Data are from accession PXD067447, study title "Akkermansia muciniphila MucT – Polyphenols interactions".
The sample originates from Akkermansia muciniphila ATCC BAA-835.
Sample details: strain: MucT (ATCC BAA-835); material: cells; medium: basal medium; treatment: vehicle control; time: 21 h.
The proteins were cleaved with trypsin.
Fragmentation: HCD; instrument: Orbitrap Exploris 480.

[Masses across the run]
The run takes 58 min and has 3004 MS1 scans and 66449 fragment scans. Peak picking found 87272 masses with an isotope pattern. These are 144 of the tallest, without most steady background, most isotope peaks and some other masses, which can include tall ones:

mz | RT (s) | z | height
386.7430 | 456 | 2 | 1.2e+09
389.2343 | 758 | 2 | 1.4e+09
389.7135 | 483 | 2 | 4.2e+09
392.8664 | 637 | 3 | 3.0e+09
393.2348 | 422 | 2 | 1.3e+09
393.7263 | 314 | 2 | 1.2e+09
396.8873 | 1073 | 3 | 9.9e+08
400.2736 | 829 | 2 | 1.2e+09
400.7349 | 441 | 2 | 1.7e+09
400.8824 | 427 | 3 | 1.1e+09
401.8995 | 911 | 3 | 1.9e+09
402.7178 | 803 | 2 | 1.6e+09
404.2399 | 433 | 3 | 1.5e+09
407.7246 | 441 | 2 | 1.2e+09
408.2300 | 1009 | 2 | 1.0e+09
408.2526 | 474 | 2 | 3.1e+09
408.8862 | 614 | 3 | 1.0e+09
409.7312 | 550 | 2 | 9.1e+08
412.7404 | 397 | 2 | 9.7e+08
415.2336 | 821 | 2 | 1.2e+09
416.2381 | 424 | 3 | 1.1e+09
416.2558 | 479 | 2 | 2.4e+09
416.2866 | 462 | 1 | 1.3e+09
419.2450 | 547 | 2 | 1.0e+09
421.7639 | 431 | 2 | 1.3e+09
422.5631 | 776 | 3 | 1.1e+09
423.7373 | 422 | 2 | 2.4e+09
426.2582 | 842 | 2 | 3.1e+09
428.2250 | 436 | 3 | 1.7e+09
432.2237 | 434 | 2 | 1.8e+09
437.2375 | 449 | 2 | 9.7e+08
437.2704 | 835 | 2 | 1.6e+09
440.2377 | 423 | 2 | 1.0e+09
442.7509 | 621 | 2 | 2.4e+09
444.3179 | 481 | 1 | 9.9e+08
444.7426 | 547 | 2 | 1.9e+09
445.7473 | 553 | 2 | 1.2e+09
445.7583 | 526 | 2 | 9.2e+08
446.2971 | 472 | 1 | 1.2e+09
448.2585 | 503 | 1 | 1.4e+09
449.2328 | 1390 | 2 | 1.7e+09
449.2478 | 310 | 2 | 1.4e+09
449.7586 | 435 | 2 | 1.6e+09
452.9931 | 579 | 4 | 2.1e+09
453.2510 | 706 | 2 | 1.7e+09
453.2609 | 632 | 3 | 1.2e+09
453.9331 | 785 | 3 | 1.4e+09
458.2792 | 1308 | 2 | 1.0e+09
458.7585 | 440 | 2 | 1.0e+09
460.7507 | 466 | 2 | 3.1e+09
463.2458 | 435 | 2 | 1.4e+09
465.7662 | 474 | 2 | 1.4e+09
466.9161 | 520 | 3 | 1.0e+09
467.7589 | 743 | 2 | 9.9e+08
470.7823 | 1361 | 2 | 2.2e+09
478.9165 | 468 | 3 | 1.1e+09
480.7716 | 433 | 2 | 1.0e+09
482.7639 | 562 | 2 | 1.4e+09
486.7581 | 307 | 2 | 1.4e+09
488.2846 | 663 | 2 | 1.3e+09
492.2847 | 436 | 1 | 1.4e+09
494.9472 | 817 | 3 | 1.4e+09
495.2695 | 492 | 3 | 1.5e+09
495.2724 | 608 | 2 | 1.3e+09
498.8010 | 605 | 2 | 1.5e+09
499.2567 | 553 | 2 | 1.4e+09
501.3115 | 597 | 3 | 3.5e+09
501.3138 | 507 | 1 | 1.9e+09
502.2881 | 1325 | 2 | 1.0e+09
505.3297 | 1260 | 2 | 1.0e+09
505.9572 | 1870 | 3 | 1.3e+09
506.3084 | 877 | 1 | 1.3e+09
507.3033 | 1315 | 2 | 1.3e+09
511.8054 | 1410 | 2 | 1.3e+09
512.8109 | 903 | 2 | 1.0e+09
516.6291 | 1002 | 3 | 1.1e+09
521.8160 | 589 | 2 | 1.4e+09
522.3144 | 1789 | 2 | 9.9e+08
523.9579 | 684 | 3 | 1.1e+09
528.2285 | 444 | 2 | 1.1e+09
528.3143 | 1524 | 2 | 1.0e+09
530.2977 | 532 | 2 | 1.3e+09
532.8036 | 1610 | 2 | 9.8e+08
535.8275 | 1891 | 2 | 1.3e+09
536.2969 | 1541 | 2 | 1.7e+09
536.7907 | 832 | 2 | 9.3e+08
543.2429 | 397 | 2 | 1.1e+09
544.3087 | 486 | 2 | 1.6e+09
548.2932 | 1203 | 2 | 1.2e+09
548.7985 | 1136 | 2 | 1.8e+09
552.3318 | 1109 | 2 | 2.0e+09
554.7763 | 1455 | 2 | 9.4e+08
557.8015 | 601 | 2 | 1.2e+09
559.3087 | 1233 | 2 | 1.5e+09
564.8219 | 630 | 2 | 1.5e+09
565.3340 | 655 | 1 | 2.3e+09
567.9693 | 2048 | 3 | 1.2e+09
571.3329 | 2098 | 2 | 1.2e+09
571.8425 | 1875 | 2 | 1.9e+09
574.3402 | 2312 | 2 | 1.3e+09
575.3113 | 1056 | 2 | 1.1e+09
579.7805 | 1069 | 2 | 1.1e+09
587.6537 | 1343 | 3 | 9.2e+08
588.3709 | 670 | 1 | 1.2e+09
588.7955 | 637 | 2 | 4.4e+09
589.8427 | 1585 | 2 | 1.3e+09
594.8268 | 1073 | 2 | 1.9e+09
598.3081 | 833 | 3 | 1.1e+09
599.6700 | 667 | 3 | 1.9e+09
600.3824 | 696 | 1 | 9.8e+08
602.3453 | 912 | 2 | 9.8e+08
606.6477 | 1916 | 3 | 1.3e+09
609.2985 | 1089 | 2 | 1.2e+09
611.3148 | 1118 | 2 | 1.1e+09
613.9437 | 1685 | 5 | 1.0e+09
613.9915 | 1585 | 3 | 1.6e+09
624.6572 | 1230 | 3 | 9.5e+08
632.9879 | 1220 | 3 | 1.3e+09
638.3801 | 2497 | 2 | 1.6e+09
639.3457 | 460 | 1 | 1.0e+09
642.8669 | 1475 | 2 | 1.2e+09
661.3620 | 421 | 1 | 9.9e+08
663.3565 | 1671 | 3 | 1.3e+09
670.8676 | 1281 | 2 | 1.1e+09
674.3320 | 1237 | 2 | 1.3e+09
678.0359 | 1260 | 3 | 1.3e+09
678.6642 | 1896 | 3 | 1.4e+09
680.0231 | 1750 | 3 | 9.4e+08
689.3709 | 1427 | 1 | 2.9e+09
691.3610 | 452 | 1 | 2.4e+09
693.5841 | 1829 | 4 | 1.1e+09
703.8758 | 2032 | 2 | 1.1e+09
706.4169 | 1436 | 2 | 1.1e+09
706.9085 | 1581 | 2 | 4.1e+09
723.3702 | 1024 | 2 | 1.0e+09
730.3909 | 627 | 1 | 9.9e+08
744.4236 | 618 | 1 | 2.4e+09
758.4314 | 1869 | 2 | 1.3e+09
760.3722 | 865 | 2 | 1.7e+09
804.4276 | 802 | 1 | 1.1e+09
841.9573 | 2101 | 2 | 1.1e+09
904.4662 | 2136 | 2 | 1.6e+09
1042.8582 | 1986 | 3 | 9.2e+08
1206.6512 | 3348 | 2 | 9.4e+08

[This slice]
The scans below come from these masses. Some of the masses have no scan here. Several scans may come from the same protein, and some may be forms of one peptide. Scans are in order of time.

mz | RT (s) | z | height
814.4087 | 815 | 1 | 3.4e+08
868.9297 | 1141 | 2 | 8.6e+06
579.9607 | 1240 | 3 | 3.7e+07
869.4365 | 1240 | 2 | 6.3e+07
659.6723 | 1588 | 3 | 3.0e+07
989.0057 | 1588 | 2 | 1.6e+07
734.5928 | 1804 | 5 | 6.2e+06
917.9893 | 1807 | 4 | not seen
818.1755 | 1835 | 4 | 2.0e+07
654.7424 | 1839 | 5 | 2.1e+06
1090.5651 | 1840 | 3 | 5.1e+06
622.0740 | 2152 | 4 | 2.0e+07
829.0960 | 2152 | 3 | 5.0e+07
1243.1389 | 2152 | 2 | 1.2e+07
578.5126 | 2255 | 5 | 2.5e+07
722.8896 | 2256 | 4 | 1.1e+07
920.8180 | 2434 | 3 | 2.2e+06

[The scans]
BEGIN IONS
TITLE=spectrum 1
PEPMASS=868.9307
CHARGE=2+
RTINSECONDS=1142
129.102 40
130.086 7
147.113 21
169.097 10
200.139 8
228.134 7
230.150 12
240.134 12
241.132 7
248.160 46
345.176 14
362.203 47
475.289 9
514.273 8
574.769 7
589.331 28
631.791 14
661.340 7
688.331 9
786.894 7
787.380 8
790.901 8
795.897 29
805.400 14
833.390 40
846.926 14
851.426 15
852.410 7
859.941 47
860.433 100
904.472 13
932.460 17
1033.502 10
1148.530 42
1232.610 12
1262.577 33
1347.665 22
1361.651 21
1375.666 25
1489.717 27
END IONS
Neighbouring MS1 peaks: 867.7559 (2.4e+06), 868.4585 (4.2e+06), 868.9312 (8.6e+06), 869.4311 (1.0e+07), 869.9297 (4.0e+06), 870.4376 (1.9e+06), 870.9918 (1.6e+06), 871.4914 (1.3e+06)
Putative IDs:
#1 TRAGQFGDVTDNINTK (99%)
From: 2-isopropylmalate synthase (leuA, B2ULC1)
Peak annotations: 147.113 is y1 | 248.160 is y2 | 362.203 is y3 | 475.289 is y4 | 589.331 is y5 | 805.400 is y7 | 904.472 is y8 | 514.273 is b5 | 661.340 is b6 | 833.390 is b8 | 932.460 is b9 | 1033.502 is b10 | 1148.530 is b11 | 574.769 is b11++ | 1262.577 is b12 | 631.791 is b12++ | 1375.666 is b13 | 688.331 is b13++ | 1489.717 is b14 | 129.102 is y1-H2O | 130.086 is y1-NH3 | 230.150 is y2-H2O | 345.176 is y3-NH3 | 241.132 is b2-NH3 | 1347.665 is a13 | 200.139 is internal NI-CO | 228.134 is internal NI

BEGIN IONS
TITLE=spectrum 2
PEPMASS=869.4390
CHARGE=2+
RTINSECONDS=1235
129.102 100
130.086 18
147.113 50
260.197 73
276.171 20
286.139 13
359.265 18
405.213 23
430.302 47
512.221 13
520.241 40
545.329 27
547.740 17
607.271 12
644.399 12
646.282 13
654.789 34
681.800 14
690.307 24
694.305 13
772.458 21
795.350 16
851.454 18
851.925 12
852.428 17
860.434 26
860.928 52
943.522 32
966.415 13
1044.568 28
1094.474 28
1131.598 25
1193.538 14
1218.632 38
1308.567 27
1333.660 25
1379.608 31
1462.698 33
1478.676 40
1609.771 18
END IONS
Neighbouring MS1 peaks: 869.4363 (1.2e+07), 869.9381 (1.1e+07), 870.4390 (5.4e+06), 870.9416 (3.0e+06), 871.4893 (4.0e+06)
Putative IDs:
#1 KFEDSSTGNGAVDAVIK (99%)
From: 2-isopropylmalate synthase (leuA, B2ULC1)
Peak annotations: 147.113 is y1 | 260.197 is y2 | 359.265 is y3 | 430.302 is y4 | 545.329 is y5 | 644.399 is y6 | 772.458 is y8 | 943.522 is y10 | 1044.568 is y11 | 1131.598 is y12 | 1218.632 is y13 | 1333.660 is y14 | 1462.698 is y15 | 1609.771 is y16 | 276.171 is b2 | 405.213 is b3 | 520.241 is b4 | 607.271 is b5 | 694.305 is b6 | 795.350 is b7 | 966.415 is b9 | 512.221 is b10++ | 1094.474 is b11 | 547.740 is b11++ | 1193.538 is b12 | 1308.567 is b13 | 654.789 is b13++ | 1379.608 is b14 | 690.307 is b14++ | 1478.676 is b15 | 129.102 is y1-H2O | 130.086 is y1-NH3 | 681.800 is b14-NH3++ | 860.434 is parent-H2O++ | 860.928 is parent-NH3++ | 286.139 is internal AVD

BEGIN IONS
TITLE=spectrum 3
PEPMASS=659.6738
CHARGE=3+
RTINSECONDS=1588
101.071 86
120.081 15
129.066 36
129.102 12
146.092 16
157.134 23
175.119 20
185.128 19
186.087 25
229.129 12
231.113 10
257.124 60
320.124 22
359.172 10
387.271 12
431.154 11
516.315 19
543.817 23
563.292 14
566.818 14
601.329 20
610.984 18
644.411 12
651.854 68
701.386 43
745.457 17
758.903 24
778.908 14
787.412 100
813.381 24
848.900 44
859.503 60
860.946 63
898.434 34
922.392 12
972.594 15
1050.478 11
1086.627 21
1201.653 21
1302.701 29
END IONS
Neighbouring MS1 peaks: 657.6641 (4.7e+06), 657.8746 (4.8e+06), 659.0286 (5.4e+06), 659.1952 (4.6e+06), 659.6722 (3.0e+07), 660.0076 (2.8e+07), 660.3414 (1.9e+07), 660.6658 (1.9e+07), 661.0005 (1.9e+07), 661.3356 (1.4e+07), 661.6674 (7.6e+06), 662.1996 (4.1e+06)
Putative IDs:
#1 AGQFGDVTDNINTKEIVR (99%)
From: 2-isopropylmalate synthase (leuA, B2ULC1)
Peak annotations: 175.119 is y1 | 387.271 is y3 | 516.315 is y4 | 644.411 is y5 | 745.457 is y6 | 859.503 is y7 | 1086.627 is y9 | 543.817 is y9++ | 1201.653 is y10 | 601.329 is y10++ | 1302.701 is y11 | 651.854 is y11++ | 701.386 is y12++ | 758.903 is y13++ | 787.412 is y14++ | 860.946 is y15++ | 129.066 is b2 | 257.124 is b3 | 101.071 is a2 | 229.129 is a3 | 186.087 is internal GQ | 320.124 is internal FGD | 120.081 is imm(F)

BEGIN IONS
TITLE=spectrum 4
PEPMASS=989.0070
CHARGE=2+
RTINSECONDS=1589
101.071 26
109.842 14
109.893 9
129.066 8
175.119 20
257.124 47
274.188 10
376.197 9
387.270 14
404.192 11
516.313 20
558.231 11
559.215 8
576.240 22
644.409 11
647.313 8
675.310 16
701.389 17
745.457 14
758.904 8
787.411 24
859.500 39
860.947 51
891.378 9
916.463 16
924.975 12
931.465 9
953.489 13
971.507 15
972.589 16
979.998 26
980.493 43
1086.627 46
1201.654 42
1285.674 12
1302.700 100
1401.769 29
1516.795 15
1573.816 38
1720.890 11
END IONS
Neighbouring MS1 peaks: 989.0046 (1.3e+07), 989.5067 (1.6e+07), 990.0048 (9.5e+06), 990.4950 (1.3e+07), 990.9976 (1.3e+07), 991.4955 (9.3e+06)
The same neutral mass as scan 3, in a different charge state and at about the same time. Shared peaks include that scan's y7, y9, y10, y11, y12++, y13++, y14++ and y15++.
Putative IDs:
#1 AGQFGDVTDNINTKEIVR (99%)
From: 2-isopropylmalate synthase (leuA, B2ULC1)
Peak annotations: 175.119 is y1 | 274.188 is y2 | 387.270 is y3 | 516.313 is y4 | 644.409 is y5 | 745.457 is y6 | 859.500 is y7 | 972.589 is y8 | 1086.627 is y9 | 1201.654 is y10 | 1302.700 is y11 | 1401.769 is y12 | 701.389 is y12++ | 1516.795 is y13 | 758.904 is y13++ | 1573.816 is y14 | 787.411 is y14++ | 1720.890 is y15 | 860.947 is y15++ | 924.975 is y16++ | 953.489 is y17++ | 129.066 is b2 | 257.124 is b3 | 404.192 is b4 | 576.240 is b6 | 675.310 is b7 | 891.378 is b9 | 1285.674 is y11-NH3 | 916.463 is y16-NH3++ | 558.231 is b6-H2O | 559.215 is b6-NH3 | 101.071 is a2 | 376.197 is a4 | 647.313 is a7 | 979.998 is parent-H2O++ | 980.493 is parent-NH3++

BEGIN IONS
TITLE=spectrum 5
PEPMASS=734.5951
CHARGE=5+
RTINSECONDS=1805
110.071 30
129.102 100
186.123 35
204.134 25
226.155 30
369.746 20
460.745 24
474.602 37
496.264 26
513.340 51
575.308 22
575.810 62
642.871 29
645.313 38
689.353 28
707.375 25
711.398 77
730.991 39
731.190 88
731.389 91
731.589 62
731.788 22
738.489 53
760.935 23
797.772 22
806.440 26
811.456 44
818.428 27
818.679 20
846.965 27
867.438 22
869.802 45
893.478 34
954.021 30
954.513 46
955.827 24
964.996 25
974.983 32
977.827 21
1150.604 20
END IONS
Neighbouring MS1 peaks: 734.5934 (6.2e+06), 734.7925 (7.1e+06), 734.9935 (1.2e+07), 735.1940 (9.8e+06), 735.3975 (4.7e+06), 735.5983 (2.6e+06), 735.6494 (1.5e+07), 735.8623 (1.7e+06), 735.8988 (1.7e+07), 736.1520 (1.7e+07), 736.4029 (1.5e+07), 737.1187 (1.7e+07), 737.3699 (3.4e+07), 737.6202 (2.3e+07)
Putative IDs:
#1 GTLKGYSVNAASEGKDALGEVTVHVDFGQPKPIVGK (90%)
From: 2-isopropylmalate synthase (leuA, B2ULC1)
Peak annotations: 204.134 is y2 | 513.340 is y5 | 738.489 is y7 | 369.746 is y7++ | 642.871 is y12++ | 711.398 is y13++ | 474.602 is y13+++ | 760.935 is y14++ | 811.456 is y15++ | 954.021 is y18++ | 797.772 is y23+++ | 869.802 is y25+++ | 893.478 is y26+++ | 707.375 is b7 | 806.440 is b8 | 460.745 is b9++ | 496.264 is b10++ | 974.983 is b20++ | 977.827 is b29+++ | 129.102 is y1-H2O | 186.123 is y2-H2O | 730.991 is parent-H2O^5 | 731.190 is parent-NH3^5 | 226.155 is internal PK | 110.071 is imm(H) | 731.389 is parent-NH3^5 13C | 731.589 is parent-NH3^5 13C2 | 731.788 is parent-NH3^5 13C3

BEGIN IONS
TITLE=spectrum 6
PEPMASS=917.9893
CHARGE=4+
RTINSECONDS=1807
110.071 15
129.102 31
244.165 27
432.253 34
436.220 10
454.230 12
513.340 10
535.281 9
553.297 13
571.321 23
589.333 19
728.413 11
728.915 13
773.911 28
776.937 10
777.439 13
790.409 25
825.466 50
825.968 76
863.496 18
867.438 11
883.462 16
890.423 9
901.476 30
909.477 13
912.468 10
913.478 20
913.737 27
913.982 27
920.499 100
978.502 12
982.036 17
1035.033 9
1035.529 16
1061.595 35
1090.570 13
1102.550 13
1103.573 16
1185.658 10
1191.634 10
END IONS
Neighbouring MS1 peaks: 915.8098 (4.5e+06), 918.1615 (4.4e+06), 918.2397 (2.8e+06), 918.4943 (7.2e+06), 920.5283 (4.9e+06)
Putative IDs:
#1 GTLKGYSVNAASEGKDALGEVTVHVDFGQPKPIVGK (60%)
From: 2-isopropylmalate synthase (leuA, B2ULC1), if the peptide is right
Peak annotations: 513.340 is y5 | 1185.658 is y11 | 1090.570 is y32+++ | 920.499 is b9 | 129.102 is y1-H2O | 244.165 is a3 | 913.478 is parent-H2O++++ | 913.737 is parent-NH3++++ | 436.220 is internal KGYS | 110.071 is imm(H) | 913.982 is parent-NH3++++ 13C
Probable second peptide in the scan: SNPPPPSIPGGTPPPPSIPTPPAAPSVPK (3+), giving 790.409 is b8 | 863.496 is y9 | 1061.595 is y11 | 1102.550 is b12

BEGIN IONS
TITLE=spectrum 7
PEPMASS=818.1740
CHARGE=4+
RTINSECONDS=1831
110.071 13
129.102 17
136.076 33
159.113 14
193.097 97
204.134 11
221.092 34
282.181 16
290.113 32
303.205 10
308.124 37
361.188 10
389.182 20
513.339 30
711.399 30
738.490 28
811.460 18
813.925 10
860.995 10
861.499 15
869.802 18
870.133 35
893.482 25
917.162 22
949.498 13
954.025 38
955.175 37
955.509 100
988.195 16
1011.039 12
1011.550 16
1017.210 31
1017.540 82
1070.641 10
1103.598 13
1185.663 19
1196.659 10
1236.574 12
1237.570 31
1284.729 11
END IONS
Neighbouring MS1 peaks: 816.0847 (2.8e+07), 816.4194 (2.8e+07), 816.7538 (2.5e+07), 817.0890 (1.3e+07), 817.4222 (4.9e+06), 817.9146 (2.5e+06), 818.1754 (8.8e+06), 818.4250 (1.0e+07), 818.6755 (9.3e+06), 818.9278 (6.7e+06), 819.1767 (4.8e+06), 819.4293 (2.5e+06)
Compared with scan 5, the neutral mass is about 399.27 Da lighter. Shared peaks include that scan's y2, y5, y7, y13++, y15++, y18++, y25+++ and y26+++.
Putative IDs:
#1 GYSVNAASEGKDALGEVTVHVDFGQPKPIVGK (99%)
From: 2-isopropylmalate synthase (leuA, B2ULC1)
Peak annotations: 204.134 is y2 | 303.205 is y3 | 513.339 is y5 | 738.490 is y7 | 1070.641 is y10 | 1185.663 is y11 | 1284.729 is y12 | 711.399 is y13++ | 811.460 is y15++ | 860.995 is y16++ | 954.025 is y18++ | 1103.598 is y21++ | 869.802 is y25+++ | 893.482 is y26+++ | 917.162 is y27+++ | 955.175 is y28+++ | 988.195 is y29+++ | 1017.210 is y30+++ | 221.092 is b2 | 308.124 is b3 | 129.102 is y1-H2O | 290.113 is b3-H2O | 389.182 is b4-H2O | 193.097 is a2 | 813.925 is parent-NH3++++ | 110.071 is imm(H) | 136.076 is imm(Y) | 861.499 is y16++ 13C | 870.133 is y25+++ 13C | 955.509 is y28+++ 13C | 1017.540 is y30+++ 13C

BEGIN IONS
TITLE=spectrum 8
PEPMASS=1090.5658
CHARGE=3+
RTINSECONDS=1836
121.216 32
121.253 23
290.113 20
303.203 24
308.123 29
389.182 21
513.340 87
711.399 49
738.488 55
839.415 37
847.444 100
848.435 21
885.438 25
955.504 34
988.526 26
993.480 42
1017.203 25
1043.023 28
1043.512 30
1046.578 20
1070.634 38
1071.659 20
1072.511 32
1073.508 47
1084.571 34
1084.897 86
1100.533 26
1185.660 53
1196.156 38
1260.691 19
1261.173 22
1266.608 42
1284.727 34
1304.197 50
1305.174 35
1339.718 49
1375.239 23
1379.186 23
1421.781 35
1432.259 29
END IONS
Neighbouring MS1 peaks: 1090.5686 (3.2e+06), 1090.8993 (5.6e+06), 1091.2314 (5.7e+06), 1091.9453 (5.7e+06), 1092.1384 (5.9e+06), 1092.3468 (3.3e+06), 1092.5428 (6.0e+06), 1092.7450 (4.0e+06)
Same neutral mass as scan 7, in a different charge state and at about the same time. The peaks in common include scan 7's y3, y5, y7, y10, y11, y12, y13++ and y30+++.
Putative IDs:
#1 GYSVNAASEGKDALGEVTVHVDFGQPKPIVGK (90%)
From: 2-isopropylmalate synthase (leuA, B2ULC1)
Peak annotations: 303.203 is y3 | 513.340 is y5 | 738.488 is y7 | 1070.634 is y10 | 1185.660 is y11 | 1284.727 is y12 | 1421.781 is y13 | 711.399 is y13++ | 1196.156 is y23++ | 1260.691 is y24++ | 1304.197 is y25++ | 1339.718 is y26++ | 1375.239 is y27++ | 1432.259 is y28++ | 1017.203 is y30+++ | 308.123 is b3 | 993.480 is b20++ | 1043.023 is b21++ | 1100.533 is b22++ | 1266.608 is b25++ | 1379.186 is b27++ | 290.113 is b3-H2O | 389.182 is b4-H2O | 1084.571 is parent-H2O+++ | 1084.897 is parent-NH3+++

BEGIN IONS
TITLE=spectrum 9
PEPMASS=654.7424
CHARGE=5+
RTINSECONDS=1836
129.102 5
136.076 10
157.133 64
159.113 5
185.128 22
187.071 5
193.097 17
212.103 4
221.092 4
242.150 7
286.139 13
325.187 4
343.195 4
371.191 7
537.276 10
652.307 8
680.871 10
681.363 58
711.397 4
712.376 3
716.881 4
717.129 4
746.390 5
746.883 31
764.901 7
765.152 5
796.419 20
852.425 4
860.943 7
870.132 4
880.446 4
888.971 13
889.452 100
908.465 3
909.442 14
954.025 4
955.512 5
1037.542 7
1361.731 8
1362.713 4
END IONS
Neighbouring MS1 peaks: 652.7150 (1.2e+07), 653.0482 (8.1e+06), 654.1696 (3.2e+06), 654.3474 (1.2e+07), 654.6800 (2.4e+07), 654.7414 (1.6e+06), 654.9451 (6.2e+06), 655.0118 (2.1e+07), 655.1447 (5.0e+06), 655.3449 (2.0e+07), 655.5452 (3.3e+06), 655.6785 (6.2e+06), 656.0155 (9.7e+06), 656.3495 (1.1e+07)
Same neutral mass as scan 7, at another charge and at about the same time. Shared peaks include scan 7's b2, y13++ and y18++.
Putative IDs:
#1 GYSVNAASEGKDALGEVTVHVDFGQPKPIVGK (60%)
From: 2-isopropylmalate synthase (leuA, B2ULC1), if the peptide is right
Peak annotations: 711.397 is y13++ | 954.025 is y18++ | 221.092 is b2 | 129.102 is y1-H2O | 193.097 is a2 | 136.076 is imm(Y)

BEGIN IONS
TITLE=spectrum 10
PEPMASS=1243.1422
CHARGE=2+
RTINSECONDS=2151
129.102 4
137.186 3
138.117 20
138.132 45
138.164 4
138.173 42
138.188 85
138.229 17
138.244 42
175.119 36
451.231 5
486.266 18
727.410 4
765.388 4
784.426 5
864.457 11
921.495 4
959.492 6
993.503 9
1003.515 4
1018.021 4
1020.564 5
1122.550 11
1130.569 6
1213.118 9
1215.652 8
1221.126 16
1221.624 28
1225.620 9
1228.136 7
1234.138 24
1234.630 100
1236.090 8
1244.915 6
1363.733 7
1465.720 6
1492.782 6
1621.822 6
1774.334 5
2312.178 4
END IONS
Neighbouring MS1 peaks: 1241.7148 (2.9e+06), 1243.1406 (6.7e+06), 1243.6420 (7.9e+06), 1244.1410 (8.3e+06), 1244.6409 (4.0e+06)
Putative IDs:
#1 SRLEQLGHVLTEEEVNTVFER (99%)
From: 2-isopropylmalate synthase (leuA, B2ULC1)
Peak annotations: 175.119 is y1 | 451.231 is y3 | 765.388 is y6 | 864.457 is y7 | 993.503 is y8 | 1122.550 is y9 | 1465.720 is y12 | 486.266 is b4 | 727.410 is b6 | 784.426 is b7 | 921.495 is b8 | 1020.564 is b9 | 1363.733 is b12 | 1492.782 is b13 | 1621.822 is b14 | 1018.021 is b18++ | 959.492 is b17-H2O++ | 1234.138 is parent-H2O++ | 1234.630 is parent-NH3++

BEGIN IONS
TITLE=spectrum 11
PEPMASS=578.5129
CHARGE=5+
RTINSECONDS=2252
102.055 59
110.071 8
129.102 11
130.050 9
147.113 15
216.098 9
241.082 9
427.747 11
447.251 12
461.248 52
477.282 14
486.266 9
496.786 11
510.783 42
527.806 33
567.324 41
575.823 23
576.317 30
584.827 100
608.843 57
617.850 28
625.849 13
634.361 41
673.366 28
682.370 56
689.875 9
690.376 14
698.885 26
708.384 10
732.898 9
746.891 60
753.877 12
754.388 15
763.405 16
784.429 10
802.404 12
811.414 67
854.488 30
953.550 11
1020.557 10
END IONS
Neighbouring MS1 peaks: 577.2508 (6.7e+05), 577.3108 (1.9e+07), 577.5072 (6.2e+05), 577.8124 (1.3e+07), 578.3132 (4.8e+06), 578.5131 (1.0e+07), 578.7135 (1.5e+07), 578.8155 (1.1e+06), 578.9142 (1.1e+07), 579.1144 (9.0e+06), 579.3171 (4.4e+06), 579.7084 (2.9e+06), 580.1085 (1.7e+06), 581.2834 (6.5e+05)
Relative to scan 10, the neutral mass is about 403.26 Da heavier. Shared peaks include that scan's b4, b7 and b9. Moved by the same mass: that scan's y3 to 854.488 (y6 here).
Putative IDs:
#1 SRLEQLGHVLTEEEVNTVFERFKK (99%)
From: 2-isopropylmalate synthase (leuA, B2ULC1)
Peak annotations: 147.113 is y1 | 854.488 is y6 | 427.747 is y6++ | 953.550 is y7 | 477.282 is y7++ | 527.806 is y8++ | 584.827 is y9++ | 634.361 is y10++ | 698.885 is y11++ | 763.405 is y12++ | 486.266 is b4 | 784.429 is b7 | 461.248 is b8++ | 1020.557 is b9 | 510.783 is b9++ | 567.324 is b10++ | 617.850 is b11++ | 682.370 is b12++ | 746.891 is b13++ | 811.414 is b14++ | 129.102 is y1-H2O | 575.823 is y9-H2O++ | 576.317 is y9-NH3++ | 625.849 is y10-NH3++ | 689.875 is y11-H2O++ | 690.376 is y11-NH3++ | 608.843 is b11-H2O++ | 673.366 is b12-H2O++ | 802.404 is b14-H2O++ | 216.098 is internal NT | 102.055 is imm(E) | 110.071 is imm(H)

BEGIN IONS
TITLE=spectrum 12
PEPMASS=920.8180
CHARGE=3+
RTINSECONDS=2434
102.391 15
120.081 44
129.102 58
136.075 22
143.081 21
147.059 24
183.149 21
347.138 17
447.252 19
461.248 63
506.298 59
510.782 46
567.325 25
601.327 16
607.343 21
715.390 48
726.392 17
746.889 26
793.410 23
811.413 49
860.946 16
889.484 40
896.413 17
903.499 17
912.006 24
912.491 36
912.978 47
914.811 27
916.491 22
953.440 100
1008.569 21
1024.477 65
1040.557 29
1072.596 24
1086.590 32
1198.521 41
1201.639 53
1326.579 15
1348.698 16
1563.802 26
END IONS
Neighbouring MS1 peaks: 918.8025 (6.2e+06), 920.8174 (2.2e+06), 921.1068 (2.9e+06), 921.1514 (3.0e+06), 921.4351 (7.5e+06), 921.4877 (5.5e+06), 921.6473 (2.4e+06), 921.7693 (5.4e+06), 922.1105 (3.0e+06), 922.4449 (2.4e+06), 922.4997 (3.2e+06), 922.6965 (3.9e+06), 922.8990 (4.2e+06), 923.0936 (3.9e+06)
Relative to scan 11, this peptide measures about 128.10 Da lighter. The peaks in common include scan 11's b8++, b9++, b10++, b13++ and b14++. Moved by the same mass: scan 11's y6 to 726.392 (y5 here).
Putative IDs:
#1 SRLEQLGHVLTEEEVNTVFERFK (90%)
From: 2-isopropylmalate synthase (leuA, B2ULC1)
Peak annotations: 726.392 is y5 | 1040.557 is y8 | 461.248 is b8++ | 510.782 is b9++ | 567.325 is b10++ | 746.889 is b13++ | 811.413 is b14++ | 860.946 is b15++ | 129.102 is y1-H2O | 914.811 is parent-H2O+++ | 120.081 is imm(F)

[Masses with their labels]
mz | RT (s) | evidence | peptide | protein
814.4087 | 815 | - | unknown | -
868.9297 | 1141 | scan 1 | TRAGQFGDVTDNINTK | leuA
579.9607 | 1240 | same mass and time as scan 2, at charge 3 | KFEDSSTGNGAVDAVIK | leuA
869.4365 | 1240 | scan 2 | KFEDSSTGNGAVDAVIK | leuA
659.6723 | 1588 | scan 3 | AGQFGDVTDNINTKEIVR | leuA
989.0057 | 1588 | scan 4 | AGQFGDVTDNINTKEIVR | leuA
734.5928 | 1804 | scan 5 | GTLKGYSVNAASEGKDALGEVTVHVDFGQPKPIVGK | leuA
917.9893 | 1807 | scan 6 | GTLKGYSVNAASEGKDALGEVTVHVDFGQPKPIVGK (uncertain) | leuA, if the peptide is right
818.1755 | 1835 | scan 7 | GYSVNAASEGKDALGEVTVHVDFGQPKPIVGK | leuA
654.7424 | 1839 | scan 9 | GYSVNAASEGKDALGEVTVHVDFGQPKPIVGK (uncertain) | leuA, if the peptide is right
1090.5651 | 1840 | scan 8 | GYSVNAASEGKDALGEVTVHVDFGQPKPIVGK | leuA
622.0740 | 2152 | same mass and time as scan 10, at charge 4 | SRLEQLGHVLTEEEVNTVFER | leuA
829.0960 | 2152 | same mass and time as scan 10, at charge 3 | SRLEQLGHVLTEEEVNTVFER | leuA
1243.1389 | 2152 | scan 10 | SRLEQLGHVLTEEEVNTVFER | leuA
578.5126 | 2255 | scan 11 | SRLEQLGHVLTEEEVNTVFERFKK | leuA
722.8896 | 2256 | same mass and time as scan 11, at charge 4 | SRLEQLGHVLTEEEVNTVFERFKK | leuA
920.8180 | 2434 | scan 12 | SRLEQLGHVLTEEEVNTVFERFK | leuA

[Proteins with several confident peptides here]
- Scans 1, 2, 3, 4, 5, 7, 8, 10, 11 and 12: 8 peptides of 2-isopropylmalate synthase (leuA, B2ULC1). These scans cover residues 251-270, 341-364, 419-435 and 445-480 of its 518 residues. Scans 6 and 9 may belong here too.